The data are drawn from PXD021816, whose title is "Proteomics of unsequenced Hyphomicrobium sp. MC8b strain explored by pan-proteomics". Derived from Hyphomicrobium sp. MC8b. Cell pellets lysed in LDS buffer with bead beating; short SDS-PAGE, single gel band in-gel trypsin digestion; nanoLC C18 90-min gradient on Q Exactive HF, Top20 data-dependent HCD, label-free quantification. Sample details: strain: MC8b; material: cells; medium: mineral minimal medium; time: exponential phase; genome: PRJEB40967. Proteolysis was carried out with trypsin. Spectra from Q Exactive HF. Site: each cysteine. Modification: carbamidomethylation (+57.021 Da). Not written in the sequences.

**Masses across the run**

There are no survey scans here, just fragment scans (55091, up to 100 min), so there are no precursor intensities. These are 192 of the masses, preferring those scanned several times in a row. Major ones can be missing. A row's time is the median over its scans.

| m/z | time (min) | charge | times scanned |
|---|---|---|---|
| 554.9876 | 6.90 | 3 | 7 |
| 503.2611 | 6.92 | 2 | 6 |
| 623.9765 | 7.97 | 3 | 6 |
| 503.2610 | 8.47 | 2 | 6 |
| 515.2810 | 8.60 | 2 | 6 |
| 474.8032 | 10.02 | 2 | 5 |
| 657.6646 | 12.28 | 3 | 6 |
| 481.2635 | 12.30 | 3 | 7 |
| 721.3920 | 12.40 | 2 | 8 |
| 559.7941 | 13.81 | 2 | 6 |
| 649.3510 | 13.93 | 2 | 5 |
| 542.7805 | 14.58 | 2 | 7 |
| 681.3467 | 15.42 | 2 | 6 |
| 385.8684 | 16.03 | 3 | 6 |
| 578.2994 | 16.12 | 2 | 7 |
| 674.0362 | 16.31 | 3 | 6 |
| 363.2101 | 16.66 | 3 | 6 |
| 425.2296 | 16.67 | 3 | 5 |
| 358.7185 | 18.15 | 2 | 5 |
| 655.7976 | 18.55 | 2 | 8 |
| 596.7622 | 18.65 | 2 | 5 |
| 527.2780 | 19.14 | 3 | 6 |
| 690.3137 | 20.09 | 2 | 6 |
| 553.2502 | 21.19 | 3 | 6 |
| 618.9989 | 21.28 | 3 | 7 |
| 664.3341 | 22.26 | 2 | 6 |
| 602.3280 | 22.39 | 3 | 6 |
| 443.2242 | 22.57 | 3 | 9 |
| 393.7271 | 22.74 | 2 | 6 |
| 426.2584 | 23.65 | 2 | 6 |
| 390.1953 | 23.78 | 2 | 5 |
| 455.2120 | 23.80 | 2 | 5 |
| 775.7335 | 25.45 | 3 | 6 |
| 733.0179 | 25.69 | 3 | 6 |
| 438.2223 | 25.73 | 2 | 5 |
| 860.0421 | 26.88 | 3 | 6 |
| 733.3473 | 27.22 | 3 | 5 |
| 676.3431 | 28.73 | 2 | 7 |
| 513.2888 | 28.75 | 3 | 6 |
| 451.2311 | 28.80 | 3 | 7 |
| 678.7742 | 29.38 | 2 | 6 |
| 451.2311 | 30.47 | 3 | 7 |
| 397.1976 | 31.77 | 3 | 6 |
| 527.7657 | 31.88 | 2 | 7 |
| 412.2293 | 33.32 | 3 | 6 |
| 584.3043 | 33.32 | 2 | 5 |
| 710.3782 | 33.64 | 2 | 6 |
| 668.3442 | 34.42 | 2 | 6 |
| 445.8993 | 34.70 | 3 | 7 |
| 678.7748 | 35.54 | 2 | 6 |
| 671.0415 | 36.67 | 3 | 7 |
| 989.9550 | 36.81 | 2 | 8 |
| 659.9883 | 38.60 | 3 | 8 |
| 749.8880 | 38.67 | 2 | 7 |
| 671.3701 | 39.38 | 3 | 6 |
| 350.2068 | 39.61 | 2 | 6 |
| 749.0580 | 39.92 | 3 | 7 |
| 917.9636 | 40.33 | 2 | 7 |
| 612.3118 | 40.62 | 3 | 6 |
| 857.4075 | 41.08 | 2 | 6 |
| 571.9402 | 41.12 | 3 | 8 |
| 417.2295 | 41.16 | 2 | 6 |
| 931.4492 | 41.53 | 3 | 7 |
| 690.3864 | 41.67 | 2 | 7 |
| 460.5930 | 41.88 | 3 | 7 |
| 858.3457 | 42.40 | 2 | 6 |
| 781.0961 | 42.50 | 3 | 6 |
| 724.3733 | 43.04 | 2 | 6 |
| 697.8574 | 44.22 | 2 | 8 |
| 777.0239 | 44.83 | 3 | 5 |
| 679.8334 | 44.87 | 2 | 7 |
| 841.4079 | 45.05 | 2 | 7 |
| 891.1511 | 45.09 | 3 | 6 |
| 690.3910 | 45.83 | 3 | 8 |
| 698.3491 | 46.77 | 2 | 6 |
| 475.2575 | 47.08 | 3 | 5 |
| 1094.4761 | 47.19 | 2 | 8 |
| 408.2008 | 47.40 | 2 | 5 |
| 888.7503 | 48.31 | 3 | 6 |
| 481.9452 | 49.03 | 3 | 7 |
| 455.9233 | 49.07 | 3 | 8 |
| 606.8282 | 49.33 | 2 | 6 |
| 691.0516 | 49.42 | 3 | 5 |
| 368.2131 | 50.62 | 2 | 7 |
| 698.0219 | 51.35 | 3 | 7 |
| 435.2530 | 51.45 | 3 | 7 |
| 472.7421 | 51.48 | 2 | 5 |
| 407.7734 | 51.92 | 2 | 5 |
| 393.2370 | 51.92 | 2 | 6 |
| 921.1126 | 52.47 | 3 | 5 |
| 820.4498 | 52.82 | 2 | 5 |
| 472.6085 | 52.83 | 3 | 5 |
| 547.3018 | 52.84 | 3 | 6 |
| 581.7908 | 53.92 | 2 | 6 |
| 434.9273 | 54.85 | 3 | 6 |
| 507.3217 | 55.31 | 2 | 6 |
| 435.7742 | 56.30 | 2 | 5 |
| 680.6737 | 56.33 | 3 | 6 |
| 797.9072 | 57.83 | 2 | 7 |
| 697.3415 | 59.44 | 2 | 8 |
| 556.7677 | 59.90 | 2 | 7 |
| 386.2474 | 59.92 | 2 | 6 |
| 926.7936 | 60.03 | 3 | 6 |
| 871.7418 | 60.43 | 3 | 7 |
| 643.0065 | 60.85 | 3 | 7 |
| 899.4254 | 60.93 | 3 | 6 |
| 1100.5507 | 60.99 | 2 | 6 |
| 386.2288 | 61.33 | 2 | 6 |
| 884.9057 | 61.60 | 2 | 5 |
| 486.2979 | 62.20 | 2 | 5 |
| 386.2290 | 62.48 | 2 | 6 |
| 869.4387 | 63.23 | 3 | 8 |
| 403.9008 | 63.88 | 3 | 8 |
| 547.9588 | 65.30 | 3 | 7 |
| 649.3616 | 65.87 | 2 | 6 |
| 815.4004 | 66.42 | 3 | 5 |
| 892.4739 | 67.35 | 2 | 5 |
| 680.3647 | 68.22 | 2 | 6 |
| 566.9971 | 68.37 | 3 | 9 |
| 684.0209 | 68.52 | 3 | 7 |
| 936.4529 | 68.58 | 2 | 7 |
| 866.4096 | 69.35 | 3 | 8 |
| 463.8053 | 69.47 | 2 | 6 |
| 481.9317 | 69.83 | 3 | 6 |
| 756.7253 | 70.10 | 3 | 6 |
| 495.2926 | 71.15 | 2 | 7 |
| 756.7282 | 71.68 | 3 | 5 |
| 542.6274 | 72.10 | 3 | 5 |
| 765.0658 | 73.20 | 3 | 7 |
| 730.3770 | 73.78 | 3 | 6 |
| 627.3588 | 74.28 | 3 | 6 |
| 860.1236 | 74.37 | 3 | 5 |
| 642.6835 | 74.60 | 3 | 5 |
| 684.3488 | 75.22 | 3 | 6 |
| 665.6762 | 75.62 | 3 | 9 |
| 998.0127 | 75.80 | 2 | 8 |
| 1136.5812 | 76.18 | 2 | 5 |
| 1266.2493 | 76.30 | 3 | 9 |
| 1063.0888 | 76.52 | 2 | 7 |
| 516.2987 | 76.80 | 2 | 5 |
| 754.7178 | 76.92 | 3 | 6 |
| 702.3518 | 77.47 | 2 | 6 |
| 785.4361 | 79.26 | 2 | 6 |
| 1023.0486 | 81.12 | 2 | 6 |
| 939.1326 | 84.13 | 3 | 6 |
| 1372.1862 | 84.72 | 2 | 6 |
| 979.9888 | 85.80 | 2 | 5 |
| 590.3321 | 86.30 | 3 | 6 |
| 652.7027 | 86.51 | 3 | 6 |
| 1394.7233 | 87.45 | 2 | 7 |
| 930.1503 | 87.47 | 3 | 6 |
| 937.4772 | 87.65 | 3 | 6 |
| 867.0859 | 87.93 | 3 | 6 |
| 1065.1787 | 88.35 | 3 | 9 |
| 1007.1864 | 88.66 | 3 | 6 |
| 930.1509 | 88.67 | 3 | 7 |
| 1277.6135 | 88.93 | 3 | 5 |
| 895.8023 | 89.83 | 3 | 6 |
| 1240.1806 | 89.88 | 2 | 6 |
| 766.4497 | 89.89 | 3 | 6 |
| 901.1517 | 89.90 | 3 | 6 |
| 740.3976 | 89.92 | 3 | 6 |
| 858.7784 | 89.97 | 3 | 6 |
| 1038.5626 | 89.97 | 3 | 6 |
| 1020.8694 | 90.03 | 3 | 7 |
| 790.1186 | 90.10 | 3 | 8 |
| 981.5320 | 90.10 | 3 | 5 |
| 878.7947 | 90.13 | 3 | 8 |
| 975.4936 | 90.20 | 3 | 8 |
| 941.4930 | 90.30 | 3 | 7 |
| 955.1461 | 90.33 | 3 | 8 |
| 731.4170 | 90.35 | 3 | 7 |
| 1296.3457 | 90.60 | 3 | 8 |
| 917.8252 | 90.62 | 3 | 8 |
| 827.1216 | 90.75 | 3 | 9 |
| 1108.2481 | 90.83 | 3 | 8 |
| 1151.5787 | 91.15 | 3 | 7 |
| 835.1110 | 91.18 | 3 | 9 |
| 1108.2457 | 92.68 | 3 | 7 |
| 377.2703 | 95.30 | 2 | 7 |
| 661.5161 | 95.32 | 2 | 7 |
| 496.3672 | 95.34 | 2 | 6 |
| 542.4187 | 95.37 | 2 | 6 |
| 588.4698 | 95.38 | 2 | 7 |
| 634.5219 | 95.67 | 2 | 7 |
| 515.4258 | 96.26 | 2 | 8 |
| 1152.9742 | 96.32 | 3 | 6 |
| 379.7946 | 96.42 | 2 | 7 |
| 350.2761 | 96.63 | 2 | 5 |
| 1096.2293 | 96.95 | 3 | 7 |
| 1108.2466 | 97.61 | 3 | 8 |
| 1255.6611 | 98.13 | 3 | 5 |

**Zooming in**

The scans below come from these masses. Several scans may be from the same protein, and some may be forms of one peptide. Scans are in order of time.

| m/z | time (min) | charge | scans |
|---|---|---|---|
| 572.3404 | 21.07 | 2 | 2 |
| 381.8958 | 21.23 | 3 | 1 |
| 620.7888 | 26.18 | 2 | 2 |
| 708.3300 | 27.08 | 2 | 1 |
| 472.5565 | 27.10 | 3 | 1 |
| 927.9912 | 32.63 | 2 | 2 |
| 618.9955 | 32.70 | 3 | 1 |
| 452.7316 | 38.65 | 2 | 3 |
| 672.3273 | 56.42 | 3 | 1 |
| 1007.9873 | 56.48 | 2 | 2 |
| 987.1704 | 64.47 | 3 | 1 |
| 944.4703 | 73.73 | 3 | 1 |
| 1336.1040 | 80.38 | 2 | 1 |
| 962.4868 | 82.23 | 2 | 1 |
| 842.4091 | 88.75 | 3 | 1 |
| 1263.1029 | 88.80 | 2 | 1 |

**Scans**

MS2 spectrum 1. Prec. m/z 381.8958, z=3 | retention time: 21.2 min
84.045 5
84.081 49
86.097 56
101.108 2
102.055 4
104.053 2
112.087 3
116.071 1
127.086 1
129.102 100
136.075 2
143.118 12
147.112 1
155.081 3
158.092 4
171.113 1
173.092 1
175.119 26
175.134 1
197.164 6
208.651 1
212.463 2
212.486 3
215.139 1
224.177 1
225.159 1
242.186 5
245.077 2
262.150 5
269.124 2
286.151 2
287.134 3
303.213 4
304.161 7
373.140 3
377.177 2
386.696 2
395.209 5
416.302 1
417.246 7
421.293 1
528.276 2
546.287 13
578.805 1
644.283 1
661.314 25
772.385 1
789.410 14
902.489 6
Best candidate: KIIADLEVSR, fairly high
Assigned peaks: y1 (175.119), y2 (262.150), y7 (789.410), y7^2 (395.209), y8 (902.489), b2 (242.186), y1-NH3 (158.092), y7-NH3 (772.385), y7-NH3^2 (386.696), b2-H2O (224.177), b2-NH3 (225.159), a1 (101.108), Imm-E-H2O (84.045), Imm-K-NH3 (84.081), Imm-L/I (86.097), Imm-E (102.055), Imm-R-NH3 (112.087)

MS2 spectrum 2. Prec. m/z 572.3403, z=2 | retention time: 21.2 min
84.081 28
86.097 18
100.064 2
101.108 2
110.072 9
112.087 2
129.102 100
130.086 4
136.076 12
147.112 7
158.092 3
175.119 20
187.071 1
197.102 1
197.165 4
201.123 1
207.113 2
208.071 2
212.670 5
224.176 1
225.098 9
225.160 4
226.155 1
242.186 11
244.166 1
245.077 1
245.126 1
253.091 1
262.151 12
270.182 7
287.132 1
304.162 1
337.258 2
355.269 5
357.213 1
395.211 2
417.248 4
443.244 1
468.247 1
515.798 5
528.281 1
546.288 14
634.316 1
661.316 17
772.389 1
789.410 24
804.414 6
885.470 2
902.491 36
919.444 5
The same neutral mass as scan 1, in a different charge state and at about the same time. Recurring here: scan 1's b2, y1, y2, y7, y7^2 and y8.
Best candidate: KIIADLEVSR, fairly high
Assigned peaks: y1 (175.119), y2 (262.151), y7 (789.410), y7^2 (395.211), y8 (902.491), b2 (242.186), b3 (355.269), y1-NH3 (158.092), y2-NH3 (245.126), y7-NH3 (772.389), y8-NH3 (885.470), b2-H2O (224.176), b2-NH3 (225.160), b3-H2O (337.258), a1 (101.108), Imm-K-NH3 (84.081), Imm-L/I (86.097), Imm-R-NH3 (112.087)

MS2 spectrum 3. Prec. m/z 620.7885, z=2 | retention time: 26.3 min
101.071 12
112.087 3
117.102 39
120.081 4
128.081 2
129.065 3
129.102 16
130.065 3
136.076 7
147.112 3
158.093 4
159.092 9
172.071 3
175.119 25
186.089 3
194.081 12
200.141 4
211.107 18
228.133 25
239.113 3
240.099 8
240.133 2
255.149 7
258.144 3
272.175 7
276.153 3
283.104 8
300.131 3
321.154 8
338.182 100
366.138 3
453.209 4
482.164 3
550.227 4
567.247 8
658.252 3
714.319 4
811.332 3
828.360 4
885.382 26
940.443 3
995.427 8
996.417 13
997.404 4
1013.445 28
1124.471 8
Best candidate: no peptide assigned

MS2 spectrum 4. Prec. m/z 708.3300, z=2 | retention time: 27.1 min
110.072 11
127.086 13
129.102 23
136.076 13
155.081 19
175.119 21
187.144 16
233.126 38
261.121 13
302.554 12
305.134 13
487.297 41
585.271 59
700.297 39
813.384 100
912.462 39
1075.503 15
Best candidate: GEGPYVIDSEGHR, high
Source protein: Putrescine aminotransferase (SAMN04488557_1909, A0A1I7NF51, Hyphomicrobium facile)
Assigned peaks: y1 (175.119), y5 (585.271), y6 (700.297), y7 (813.384), y8 (912.462), y9 (1075.503), internal-GP-CO (127.086), internal-GP (155.081), internal-PY-CO (233.126), internal-PY (261.121), Imm-H (110.072), Imm-Y (136.076)

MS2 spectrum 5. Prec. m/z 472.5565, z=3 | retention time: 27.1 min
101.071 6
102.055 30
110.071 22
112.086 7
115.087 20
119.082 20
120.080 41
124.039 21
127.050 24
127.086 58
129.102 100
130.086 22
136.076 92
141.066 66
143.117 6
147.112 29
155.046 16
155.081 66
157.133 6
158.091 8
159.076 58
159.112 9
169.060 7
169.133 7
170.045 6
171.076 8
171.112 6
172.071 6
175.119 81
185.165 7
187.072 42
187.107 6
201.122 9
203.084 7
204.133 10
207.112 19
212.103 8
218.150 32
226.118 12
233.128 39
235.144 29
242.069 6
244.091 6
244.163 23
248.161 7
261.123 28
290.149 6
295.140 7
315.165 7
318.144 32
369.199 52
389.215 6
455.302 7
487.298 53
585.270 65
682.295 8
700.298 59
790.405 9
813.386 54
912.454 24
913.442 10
Same neutral mass as scan 4, in a different charge state and at about the same time. Shared peaks include scan 4's y1, y5, y6, y7 and y8.
Best candidate: GEGPYVIDSEGHR, high
Source protein: Putrescine aminotransferase (SAMN04488557_1909, A0A1I7NF51, Hyphomicrobium facile)
Assigned peaks: y1 (175.119), y3 (369.199), y5 (585.270), y6 (700.298), y7 (813.386), y8 (912.454), b2 (187.072), b3 (244.091), y1-NH3 (158.091), y6-H2O (682.295), b2-H2O (169.060), a2 (159.076), internal-GPY (318.144), Imm-E (102.055), Imm-H (110.071), Imm-R-NH3 (112.086), Imm-Y (136.076)

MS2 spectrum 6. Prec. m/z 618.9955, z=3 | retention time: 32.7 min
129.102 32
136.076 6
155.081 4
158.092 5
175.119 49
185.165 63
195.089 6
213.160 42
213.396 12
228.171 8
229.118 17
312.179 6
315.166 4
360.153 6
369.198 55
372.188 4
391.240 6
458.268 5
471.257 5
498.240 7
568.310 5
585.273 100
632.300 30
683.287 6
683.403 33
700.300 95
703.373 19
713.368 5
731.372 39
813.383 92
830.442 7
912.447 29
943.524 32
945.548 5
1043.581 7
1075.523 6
Against scan 5, the neutral mass is about 439.32 Da heavier. Recurring here: that scan's y1, y3, y5, y6, y7 and y8. Moved by the same mass: scan 5's b3 to 683.403 (b7 here).
Best candidate: VIVKGEGPYVIDSEGHR, high
Source protein: Putrescine aminotransferase (SAMN04488557_1909, A0A1I7NF51, Hyphomicrobium facile)
Assigned peaks: y1 (175.119), y2 (312.179), y3 (369.198), y4 (498.240), y5 (585.273), y6 (700.300), y7 (813.383), y8 (912.447), y9 (1075.523), b2 (213.160), b7 (683.403), b9 (943.524), y1-NH3 (158.092), a2 (185.165), internal-GP (155.081), internal-GH (195.089), internal-VK (228.171), internal-ID (229.118), internal-KGE (315.166), internal-KGEG (372.188), Imm-Y (136.076)

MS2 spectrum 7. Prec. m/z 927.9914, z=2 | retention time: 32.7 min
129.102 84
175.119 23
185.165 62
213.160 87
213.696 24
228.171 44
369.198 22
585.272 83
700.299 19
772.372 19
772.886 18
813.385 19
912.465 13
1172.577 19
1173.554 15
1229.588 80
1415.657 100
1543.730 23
The same neutral mass as scan 6, at another charge and at about the same time. Shared peaks include that scan's b2, y1, y3, y5, y6, y7 and y8.
Best candidate: VIVKGEGPYVIDSEGHR, high
Source protein: Putrescine aminotransferase (SAMN04488557_1909, A0A1I7NF51, Hyphomicrobium facile)
Assigned peaks: y1 (175.119), y3 (369.198), y5 (585.272), y6 (700.299), y7 (813.385), y8 (912.465), y10 (1172.577), y11 (1229.588), y13 (1415.657), y14 (1543.730), y14^2 (772.372), b2 (213.160), a2 (185.165), internal-VK (228.171)

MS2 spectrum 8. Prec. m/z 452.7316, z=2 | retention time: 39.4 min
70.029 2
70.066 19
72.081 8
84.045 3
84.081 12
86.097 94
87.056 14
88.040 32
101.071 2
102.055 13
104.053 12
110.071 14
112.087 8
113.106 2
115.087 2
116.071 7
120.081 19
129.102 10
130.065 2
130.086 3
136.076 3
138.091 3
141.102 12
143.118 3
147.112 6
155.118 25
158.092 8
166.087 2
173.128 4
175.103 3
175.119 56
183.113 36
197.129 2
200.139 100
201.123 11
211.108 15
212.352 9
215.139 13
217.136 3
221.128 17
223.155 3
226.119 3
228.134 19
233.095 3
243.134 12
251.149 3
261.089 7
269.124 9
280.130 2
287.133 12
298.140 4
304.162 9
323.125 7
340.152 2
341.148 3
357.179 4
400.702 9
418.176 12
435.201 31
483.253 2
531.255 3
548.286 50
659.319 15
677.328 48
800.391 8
Best candidate: NLEIMER, high
Source protein: Putrescine aminotransferase (SAMN04488557_1909, A0A1I7NF51, Hyphomicrobium facile)
Assigned peaks: y1 (175.119), y2 (304.162), y3 (435.201), y4 (548.286), y5 (677.328), b2 (228.134), b3 (357.179), y1-NH3 (158.092), y2-NH3 (287.133), y3-NH3 (418.176), y4-NH3 (531.255), y5-H2O (659.319), b2-NH3 (211.108), b3-NH3 (340.152), a1 (87.056), a2 (200.139), internal-LE-CO (215.139), internal-ME-CO (233.095), internal-LE (243.134), internal-ME (261.089), Imm-E-H2O (84.045), Imm-L/I (86.097), Imm-E (102.055), Imm-M (104.053), Imm-R-NH3 (112.087)

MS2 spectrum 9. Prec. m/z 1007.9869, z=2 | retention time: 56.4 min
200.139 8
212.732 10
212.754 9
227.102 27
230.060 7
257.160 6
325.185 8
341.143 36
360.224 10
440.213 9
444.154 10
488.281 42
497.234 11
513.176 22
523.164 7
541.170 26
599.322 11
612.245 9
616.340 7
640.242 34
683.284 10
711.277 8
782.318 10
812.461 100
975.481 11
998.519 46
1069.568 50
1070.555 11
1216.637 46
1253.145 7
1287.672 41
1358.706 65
Best candidate: CGPENVAAFAGEPVQGAGGVK, high
Source protein: Putrescine aminotransferase (SAMN04488557_1909, A0A1I7NF51, Hyphomicrobium facile)
Assigned peaks: y4 (360.224), y6 (488.281), y7 (616.340), y9 (812.461), y11 (998.519), y12 (1069.568), y13 (1216.637), y14 (1287.672), y15 (1358.706), b4 (444.154), y7-NH3 (599.322), b5-NH3 (541.170), b6-NH3 (640.242), b7-NH3 (711.277), b8-NH3 (782.318), internal-PE (227.102), internal-PVQ (325.185), internal-PEN (341.143), internal-PENV (440.213)

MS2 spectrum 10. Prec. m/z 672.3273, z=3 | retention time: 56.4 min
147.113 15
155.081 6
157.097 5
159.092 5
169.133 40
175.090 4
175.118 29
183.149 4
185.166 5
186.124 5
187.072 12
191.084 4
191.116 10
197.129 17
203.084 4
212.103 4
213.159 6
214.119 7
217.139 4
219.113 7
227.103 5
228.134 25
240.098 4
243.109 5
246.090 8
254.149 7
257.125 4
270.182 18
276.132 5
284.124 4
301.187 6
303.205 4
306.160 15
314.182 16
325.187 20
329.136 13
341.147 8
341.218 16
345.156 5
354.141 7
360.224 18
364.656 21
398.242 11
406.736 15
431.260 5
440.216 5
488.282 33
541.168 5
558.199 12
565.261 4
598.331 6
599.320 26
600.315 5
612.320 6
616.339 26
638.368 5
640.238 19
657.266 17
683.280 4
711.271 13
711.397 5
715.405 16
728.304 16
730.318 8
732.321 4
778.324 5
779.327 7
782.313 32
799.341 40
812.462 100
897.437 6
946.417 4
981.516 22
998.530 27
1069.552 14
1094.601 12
Same neutral mass as scan 9, in a different charge state and at about the same time. Shared peaks include scan 9's y4, y6, y7, y9, y11 and y12.
Best candidate: CGPENVAAFAGEPVQGAGGVK, high
Source protein: Putrescine aminotransferase (SAMN04488557_1909, A0A1I7NF51, Hyphomicrobium facile)
Assigned peaks: y1 (147.113), y3 (303.205), y4 (360.224), y5 (431.260), y6 (488.282), y7 (616.339), y8 (715.405), y9 (812.462), y9^2 (406.736), y11 (998.530), y12 (1069.552), b5 (558.199), b6 (657.266), b7 (728.304), b8 (799.341), b9 (946.417), y7-NH3 (599.320), b5-NH3 (541.168), b6-NH3 (640.238), b7-NH3 (711.271), b8-NH3 (782.313), internal-GP (155.081), internal-GV (157.097), internal-PV-CO (169.133), internal-NV-CO (186.124), internal-GE (187.072), internal-AF-CO (191.116), internal-PV (197.129), internal-NV (214.119), internal-AF (219.113), internal-PE (227.103), internal-VQ (228.134), internal-GAGG (243.109), internal-QGA (257.125), internal-FAG (276.132), internal-GPE (284.124), internal-PVQ (325.187), internal-PEN (341.147), internal-PENV (440.216)

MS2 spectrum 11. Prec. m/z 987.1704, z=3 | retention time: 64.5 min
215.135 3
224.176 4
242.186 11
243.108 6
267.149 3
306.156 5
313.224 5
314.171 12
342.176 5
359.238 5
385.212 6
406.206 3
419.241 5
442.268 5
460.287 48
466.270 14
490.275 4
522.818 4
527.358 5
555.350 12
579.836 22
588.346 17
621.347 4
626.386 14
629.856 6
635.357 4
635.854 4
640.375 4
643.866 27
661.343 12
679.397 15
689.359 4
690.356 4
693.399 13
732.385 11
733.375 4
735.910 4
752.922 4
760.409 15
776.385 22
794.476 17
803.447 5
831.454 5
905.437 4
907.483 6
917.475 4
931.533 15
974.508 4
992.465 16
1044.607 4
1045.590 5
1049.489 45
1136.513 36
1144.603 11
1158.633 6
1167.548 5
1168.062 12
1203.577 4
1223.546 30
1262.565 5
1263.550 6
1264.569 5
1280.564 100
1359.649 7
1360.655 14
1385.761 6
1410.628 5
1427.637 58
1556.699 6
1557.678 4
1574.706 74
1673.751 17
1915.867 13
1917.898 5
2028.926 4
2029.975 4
Best candidate: KLAEIAPAHINQVFFGSSGSESNDTAIR, low / KLAELAPAHLNQVFFGSSGSESNDTAIR, low
The I/L forms fit the peaks equally well.
Source protein: Putrescine aminotransferase (SAMN04488557_1909, A0A1I7NF51, Hyphomicrobium facile)
Assigned peaks under the best match: y3 (359.238), y4 (460.287), y6 (689.359), y7 (776.385), y8 (905.437), y9 (992.465), y10 (1049.489), y11 (1136.513), y12 (1223.546), y13 (1280.564), y14 (1427.637), y15 (1574.706), y16 (1673.751), y18 (1915.867), y19 (2028.926), y22^2 (1167.548), y26^2 (1359.649), b2 (242.186), b3 (313.224), b4 (442.268), b5 (555.350), b6 (626.386), b8 (794.476), b9 (931.533), b9^2 (466.270), b10 (1044.607), b10^2 (522.818), b11^2 (579.836), b12^2 (643.866), b13^2 (693.399), y13-H2O (1262.565), y13-NH3 (1263.550), y14-NH3 (1410.628), y15-H2O (1556.699), y15-NH3 (1557.678), b2-H2O (224.176), b12-NH3^2 (635.357), b15-H2O^2 (831.454), a5 (527.358), internal-NQ (243.108), internal-PAH (306.156), internal-LAE (314.171), internal-NQV (342.176), internal-PAHI (419.241), internal-PAHINQ (661.343), b12-NH3^2 13C (635.854)

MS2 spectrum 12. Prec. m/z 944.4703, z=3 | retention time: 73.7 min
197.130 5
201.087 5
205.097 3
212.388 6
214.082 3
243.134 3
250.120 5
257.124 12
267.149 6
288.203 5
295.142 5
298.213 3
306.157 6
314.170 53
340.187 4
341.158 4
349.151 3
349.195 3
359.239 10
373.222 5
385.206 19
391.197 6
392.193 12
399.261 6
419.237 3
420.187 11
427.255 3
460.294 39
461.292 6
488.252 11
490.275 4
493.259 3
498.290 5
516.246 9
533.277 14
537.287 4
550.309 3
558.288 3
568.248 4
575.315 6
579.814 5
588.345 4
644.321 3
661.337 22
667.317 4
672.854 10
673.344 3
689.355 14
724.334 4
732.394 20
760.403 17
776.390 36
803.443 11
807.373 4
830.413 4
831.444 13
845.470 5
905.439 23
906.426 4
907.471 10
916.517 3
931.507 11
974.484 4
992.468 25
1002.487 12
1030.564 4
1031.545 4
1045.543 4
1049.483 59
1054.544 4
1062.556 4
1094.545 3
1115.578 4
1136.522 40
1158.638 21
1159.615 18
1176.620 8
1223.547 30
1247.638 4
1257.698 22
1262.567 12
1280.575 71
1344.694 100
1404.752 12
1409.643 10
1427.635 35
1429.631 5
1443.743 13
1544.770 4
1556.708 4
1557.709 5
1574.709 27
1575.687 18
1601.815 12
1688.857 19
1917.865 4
Best candidate: LAEIAPAHINQVFFGSSGSESNDTAIR, low / LAELAPAHLNQVFFGSSGSESNDTAIR, low
The I/L forms fit the peaks equally well.
Source protein: Putrescine aminotransferase (SAMN04488557_1909, A0A1I7NF51, Hyphomicrobium facile)
Assigned peaks under the best match: y2 (288.203), y3 (359.239), y4 (460.294), y5 (575.315), y6 (689.355), y7 (776.390), y8 (905.439), y9 (992.468), y10 (1049.483), y11 (1136.522), y12 (1223.547), y13 (1280.575), y14 (1427.635), y15 (1574.709), b3 (314.170), b4 (427.255), b5 (498.290), b8 (803.443), b9 (916.517), b10 (1030.564), b11 (1158.638), b11^2 (579.814), b12 (1257.698), b13 (1404.752), y5-NH3 (558.288), y10-H2O^2 (516.246), y13-H2O (1262.567), y14-H2O (1409.643), y15-H2O (1556.708), a4 (399.261), internal-AE (201.087), internal-FG (205.097), internal-EI (243.134), internal-FF-CO (267.149), internal-FF (295.142), internal-PAH (306.157), internal-AEIA (385.206), internal-PAHI (419.237), internal-PAHINQ (661.337), y15-H2O 13C (1557.709)

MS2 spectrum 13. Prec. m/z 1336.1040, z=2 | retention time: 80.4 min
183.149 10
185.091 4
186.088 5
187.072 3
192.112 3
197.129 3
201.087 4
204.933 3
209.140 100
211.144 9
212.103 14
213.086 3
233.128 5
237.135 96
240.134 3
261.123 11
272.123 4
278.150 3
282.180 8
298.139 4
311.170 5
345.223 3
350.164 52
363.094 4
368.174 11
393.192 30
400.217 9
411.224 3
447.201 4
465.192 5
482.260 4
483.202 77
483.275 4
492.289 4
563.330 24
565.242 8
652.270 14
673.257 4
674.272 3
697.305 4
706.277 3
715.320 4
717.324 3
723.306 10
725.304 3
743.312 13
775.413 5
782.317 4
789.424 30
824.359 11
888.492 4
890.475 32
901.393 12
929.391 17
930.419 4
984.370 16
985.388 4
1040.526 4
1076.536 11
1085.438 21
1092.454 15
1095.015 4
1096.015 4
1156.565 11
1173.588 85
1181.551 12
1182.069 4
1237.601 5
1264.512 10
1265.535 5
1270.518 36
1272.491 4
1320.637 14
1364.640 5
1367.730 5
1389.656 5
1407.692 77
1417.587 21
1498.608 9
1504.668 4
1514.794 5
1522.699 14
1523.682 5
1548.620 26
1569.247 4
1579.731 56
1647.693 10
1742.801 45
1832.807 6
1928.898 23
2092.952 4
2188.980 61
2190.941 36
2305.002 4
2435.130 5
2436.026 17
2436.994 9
Best candidate: HVMDPYWYGDSFPGETPEAFGLR, high
Source protein: Putrescine aminotransferase (SAMN04488557_1909, A0A1I7NF51, Hyphomicrobium facile)
Assigned peaks: y3 (345.223), y4 (492.289), y5 (563.330), y7 (789.424), y8 (890.475), y10 (1076.536), y11 (1173.588), y12 (1320.637), y13 (1407.692), y14 (1522.699), y15 (1579.731), y16 (1742.801), y17 (1928.898), y19 (2188.980), y19^2 (1095.015), b2 (237.135), b3 (368.174), b4 (483.202), b6 (743.312), b7 (929.391), b8 (1092.454), b10 (1264.512), b12 (1498.608), y11-NH3 (1156.565), y13-H2O (1389.656), b3-H2O (350.164), b4-H2O (465.192), b6-H2O (725.304), a2 (209.140), a6 (715.320), internal-DP-CO (185.091), internal-GE (187.072), internal-EA (201.087), internal-DP (213.086), internal-PY-CO (233.128), internal-PY (261.123), internal-PEA (298.139), internal-PYW (447.201), internal-PYWYGD (782.317)

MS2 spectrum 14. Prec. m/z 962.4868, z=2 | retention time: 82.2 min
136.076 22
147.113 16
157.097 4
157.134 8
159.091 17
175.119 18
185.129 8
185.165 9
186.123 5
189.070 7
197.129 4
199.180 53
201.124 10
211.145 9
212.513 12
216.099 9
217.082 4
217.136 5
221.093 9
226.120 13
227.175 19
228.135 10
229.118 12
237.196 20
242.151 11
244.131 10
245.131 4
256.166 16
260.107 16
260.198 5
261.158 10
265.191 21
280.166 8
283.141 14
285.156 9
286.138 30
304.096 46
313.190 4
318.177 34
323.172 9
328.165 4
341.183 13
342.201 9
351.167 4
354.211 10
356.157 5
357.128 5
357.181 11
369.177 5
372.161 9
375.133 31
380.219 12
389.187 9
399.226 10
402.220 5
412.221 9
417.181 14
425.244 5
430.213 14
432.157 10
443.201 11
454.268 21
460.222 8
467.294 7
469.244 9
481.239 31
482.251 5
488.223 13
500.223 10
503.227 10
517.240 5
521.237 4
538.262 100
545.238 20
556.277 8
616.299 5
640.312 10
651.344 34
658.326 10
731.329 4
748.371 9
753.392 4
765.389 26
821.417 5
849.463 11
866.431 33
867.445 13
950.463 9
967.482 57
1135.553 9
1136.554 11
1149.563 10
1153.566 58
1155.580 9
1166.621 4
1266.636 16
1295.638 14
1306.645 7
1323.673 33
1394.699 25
Best candidate: ILDGMAGLWTTNIGYGNK, high
Source protein: Putrescine aminotransferase (SAMN04488557_1909, A0A1I7NF51, Hyphomicrobium facile)
Assigned peaks: y1 (147.113), y2 (261.158), y3 (318.177), y4 (481.239), y5 (538.262), y6 (651.344), y7 (765.389), y8 (866.431), y9 (967.482), y10 (1153.566), y11 (1266.636), y12 (1323.673), y13 (1394.699), b2 (227.175), b3 (342.201), b4 (399.226), b7 (658.326), y2-NH3 (244.131), y5-NH3 (521.237), y7-NH3 (748.371), y9-NH3 (950.463), y10-H2O (1135.553), y10-NH3 (1136.554), y12-NH3 (1306.645), b7-H2O (640.312), b8-H2O (753.392), a2 (199.180), internal-GM (189.070), internal-LD-CO (201.124), internal-TN (216.099), internal-GY (221.093), internal-NI (228.135), internal-LD (229.118), internal-AGL (242.151), internal-GMA (260.107), internal-NIG (285.156), internal-LDG (286.138), internal-DGM (304.096), internal-DGMA (375.133), internal-LDGM (417.181), internal-WTTN (503.227), Imm-Y (136.076), Imm-W (159.091)

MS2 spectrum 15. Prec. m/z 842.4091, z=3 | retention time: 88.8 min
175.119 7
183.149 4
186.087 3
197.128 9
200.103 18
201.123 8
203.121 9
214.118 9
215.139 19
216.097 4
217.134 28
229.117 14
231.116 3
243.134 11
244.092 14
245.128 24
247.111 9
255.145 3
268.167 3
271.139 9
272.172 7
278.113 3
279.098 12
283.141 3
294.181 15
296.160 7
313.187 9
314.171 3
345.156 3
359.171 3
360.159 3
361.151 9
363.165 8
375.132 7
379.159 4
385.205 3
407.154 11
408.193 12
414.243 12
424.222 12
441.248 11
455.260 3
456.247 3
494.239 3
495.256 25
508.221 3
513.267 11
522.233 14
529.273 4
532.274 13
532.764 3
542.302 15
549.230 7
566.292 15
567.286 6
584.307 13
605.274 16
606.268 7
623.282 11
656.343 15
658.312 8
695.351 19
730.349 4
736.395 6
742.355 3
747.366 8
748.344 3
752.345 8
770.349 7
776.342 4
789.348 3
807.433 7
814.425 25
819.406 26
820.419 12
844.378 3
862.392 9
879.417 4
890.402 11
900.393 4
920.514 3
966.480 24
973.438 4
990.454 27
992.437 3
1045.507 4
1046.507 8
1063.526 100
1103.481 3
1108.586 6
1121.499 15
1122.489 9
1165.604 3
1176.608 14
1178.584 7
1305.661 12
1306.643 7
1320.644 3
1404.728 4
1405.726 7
Best candidate: ELAQAAYDQMVELPFYNTFFK, high
Source protein: Putrescine aminotransferase (SAMN04488557_1909, A0A1I7NF51, Hyphomicrobium facile)
Assigned peaks: y2 (294.181), y3 (441.248), y4 (542.302), y5 (656.343), y6 (819.406), y7 (966.480), y8 (1063.526), y8^2 (532.274), y9 (1176.608), y10 (1305.661), y11 (1404.728), b2 (243.134), b3 (314.171), b5 (513.267), b6 (584.307), b7 (747.366), b8 (862.392), b9 (990.454), b10 (1121.499), y8-H2O (1045.507), y8-NH3 (1046.507), b3-H2O (296.160), b4-H2O (424.222), b5-H2O (495.256), b6-H2O (566.292), b6-NH3 (567.286), b7-NH3 (730.349), b8-H2O (844.378), b9-NH3 (973.438), b10-H2O (1103.481), a2 (215.139), internal-AQ (200.103), internal-VE-CO (201.123), internal-MV-CO (203.121), internal-NT (216.097), internal-PF-CO (217.134), internal-VE (229.117), internal-MV (231.116), internal-DQ (244.092), internal-PF (245.128), internal-AQA (271.139), internal-YN (278.113), internal-YD (279.098), internal-LAQ (313.187), internal-NTF-H2O (345.156), internal-MVE (360.159), internal-YNT-H2O (361.151), internal-NTF (363.165), internal-DQM (375.132), internal-YNT (379.159), internal-YDQ (407.154), internal-PFY (408.193), internal-PFYN (522.233), internal-PFYNT (623.282), internal-PFYNTF (770.349)

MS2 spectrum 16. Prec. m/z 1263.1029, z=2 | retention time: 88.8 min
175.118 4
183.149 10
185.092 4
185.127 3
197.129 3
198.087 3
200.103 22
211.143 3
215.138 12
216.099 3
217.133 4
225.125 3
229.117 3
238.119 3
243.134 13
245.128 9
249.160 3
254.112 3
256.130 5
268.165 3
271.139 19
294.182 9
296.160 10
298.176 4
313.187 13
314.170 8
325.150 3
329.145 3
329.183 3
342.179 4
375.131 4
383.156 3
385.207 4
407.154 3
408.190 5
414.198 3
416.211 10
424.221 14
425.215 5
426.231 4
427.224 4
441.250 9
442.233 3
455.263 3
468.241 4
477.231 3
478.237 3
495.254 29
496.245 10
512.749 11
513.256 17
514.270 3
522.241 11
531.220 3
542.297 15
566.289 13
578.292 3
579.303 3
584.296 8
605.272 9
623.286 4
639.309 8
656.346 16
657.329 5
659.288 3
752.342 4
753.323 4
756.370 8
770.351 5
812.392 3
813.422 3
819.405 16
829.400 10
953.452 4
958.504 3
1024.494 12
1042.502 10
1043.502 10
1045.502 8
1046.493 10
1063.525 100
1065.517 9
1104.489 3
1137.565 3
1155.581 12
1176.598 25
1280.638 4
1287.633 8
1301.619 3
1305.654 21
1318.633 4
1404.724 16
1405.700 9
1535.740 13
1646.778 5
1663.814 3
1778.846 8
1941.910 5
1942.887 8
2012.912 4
Same neutral mass as scan 15, in a different charge state and at about the same time. The peaks in common include scan 15's y3, y4, y5, y6, y8, y9, y10 and y11.
Best candidate: ELAQAAYDQMVELPFYNTFFK, high
Source protein: Putrescine aminotransferase (SAMN04488557_1909, A0A1I7NF51, Hyphomicrobium facile)
Assigned peaks: y2 (294.182), y3 (441.250), y4 (542.297), y5 (656.346), y6 (819.405), y8 (1063.525), y9 (1176.598), y10 (1305.654), y11 (1404.724), y12 (1535.740), y13 (1663.814), y14 (1778.846), y15 (1941.910), y17^2 (1042.502), b2 (243.134), b3 (314.170), b4 (442.233), b6 (584.296), y5-NH3 (639.309), y8-H2O (1045.502), y8-NH3 (1046.493), y10-H2O (1287.633), y13-NH3 (1646.778), b2-H2O (225.125), b3-H2O (296.160), b4-H2O (424.221), b5-H2O (495.254), b5-NH3 (496.245), b6-H2O (566.289), a2 (215.138), internal-LP-CO (183.149), internal-LA (185.127), internal-NT-H2O (198.087), internal-AQ (200.103), internal-LP (211.143), internal-NT (216.099), internal-PF-CO (217.133), internal-VE (229.117), internal-PF (245.128), internal-AQA (271.139), internal-LAQ (313.187), internal-AQAA (342.179), internal-DQM (375.131), internal-YDQ (407.154), internal-PFY (408.190), internal-PFYNT (623.286), internal-PFYNTF (770.351)

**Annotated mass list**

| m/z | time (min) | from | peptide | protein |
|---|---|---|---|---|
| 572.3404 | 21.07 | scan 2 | KIIADLEVSR | - |
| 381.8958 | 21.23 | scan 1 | KIIADLEVSR | - |
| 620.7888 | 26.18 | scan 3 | no label | - |
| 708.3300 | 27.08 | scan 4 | GEGPYVIDSEGHR | Putrescine aminotransferase (A0A1I7NF51) |
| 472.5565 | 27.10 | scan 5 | GEGPYVIDSEGHR | Putrescine aminotransferase (A0A1I7NF51) |
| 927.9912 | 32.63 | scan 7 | VIVKGEGPYVIDSEGHR | Putrescine aminotransferase (A0A1I7NF51) |
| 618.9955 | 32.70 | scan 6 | VIVKGEGPYVIDSEGHR | Putrescine aminotransferase (A0A1I7NF51) |
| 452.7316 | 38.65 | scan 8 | NLEIMER | Putrescine aminotransferase (A0A1I7NF51) |
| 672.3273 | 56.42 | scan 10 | CGPENVAAFAGEPVQGAGGVK | Putrescine aminotransferase (A0A1I7NF51) |
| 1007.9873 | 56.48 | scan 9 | CGPENVAAFAGEPVQGAGGVK | Putrescine aminotransferase (A0A1I7NF51) |
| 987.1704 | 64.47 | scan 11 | KLAEIAPAHINQVFFGSSGSESNDTAIR (I or L uncertain) | Putrescine aminotransferase (A0A1I7NF51) |
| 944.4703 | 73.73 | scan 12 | LAEIAPAHINQVFFGSSGSESNDTAIR (I or L uncertain) | Putrescine aminotransferase (A0A1I7NF51) |
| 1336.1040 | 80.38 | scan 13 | HVMDPYWYGDSFPGETPEAFGLR | Putrescine aminotransferase (A0A1I7NF51) |
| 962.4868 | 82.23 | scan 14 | ILDGMAGLWTTNIGYGNK | Putrescine aminotransferase (A0A1I7NF51) |
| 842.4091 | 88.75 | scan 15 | ELAQAAYDQMVELPFYNTFFK | Putrescine aminotransferase (A0A1I7NF51) |
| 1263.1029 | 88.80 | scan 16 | ELAQAAYDQMVELPFYNTFFK | Putrescine aminotransferase (A0A1I7NF51) |

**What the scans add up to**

- Scans 4, 5, 6, 7, 8, 9, 10, 11, 12, 13, 14, 15 and 16: 9 peptides of Putrescine aminotransferase (SAMN04488557_1909, A0A1I7NF51, Hyphomicrobium facile). These scans cover residues 36-91, 103-130, 183-205, 217-237 and 338-344 of its 461 residues.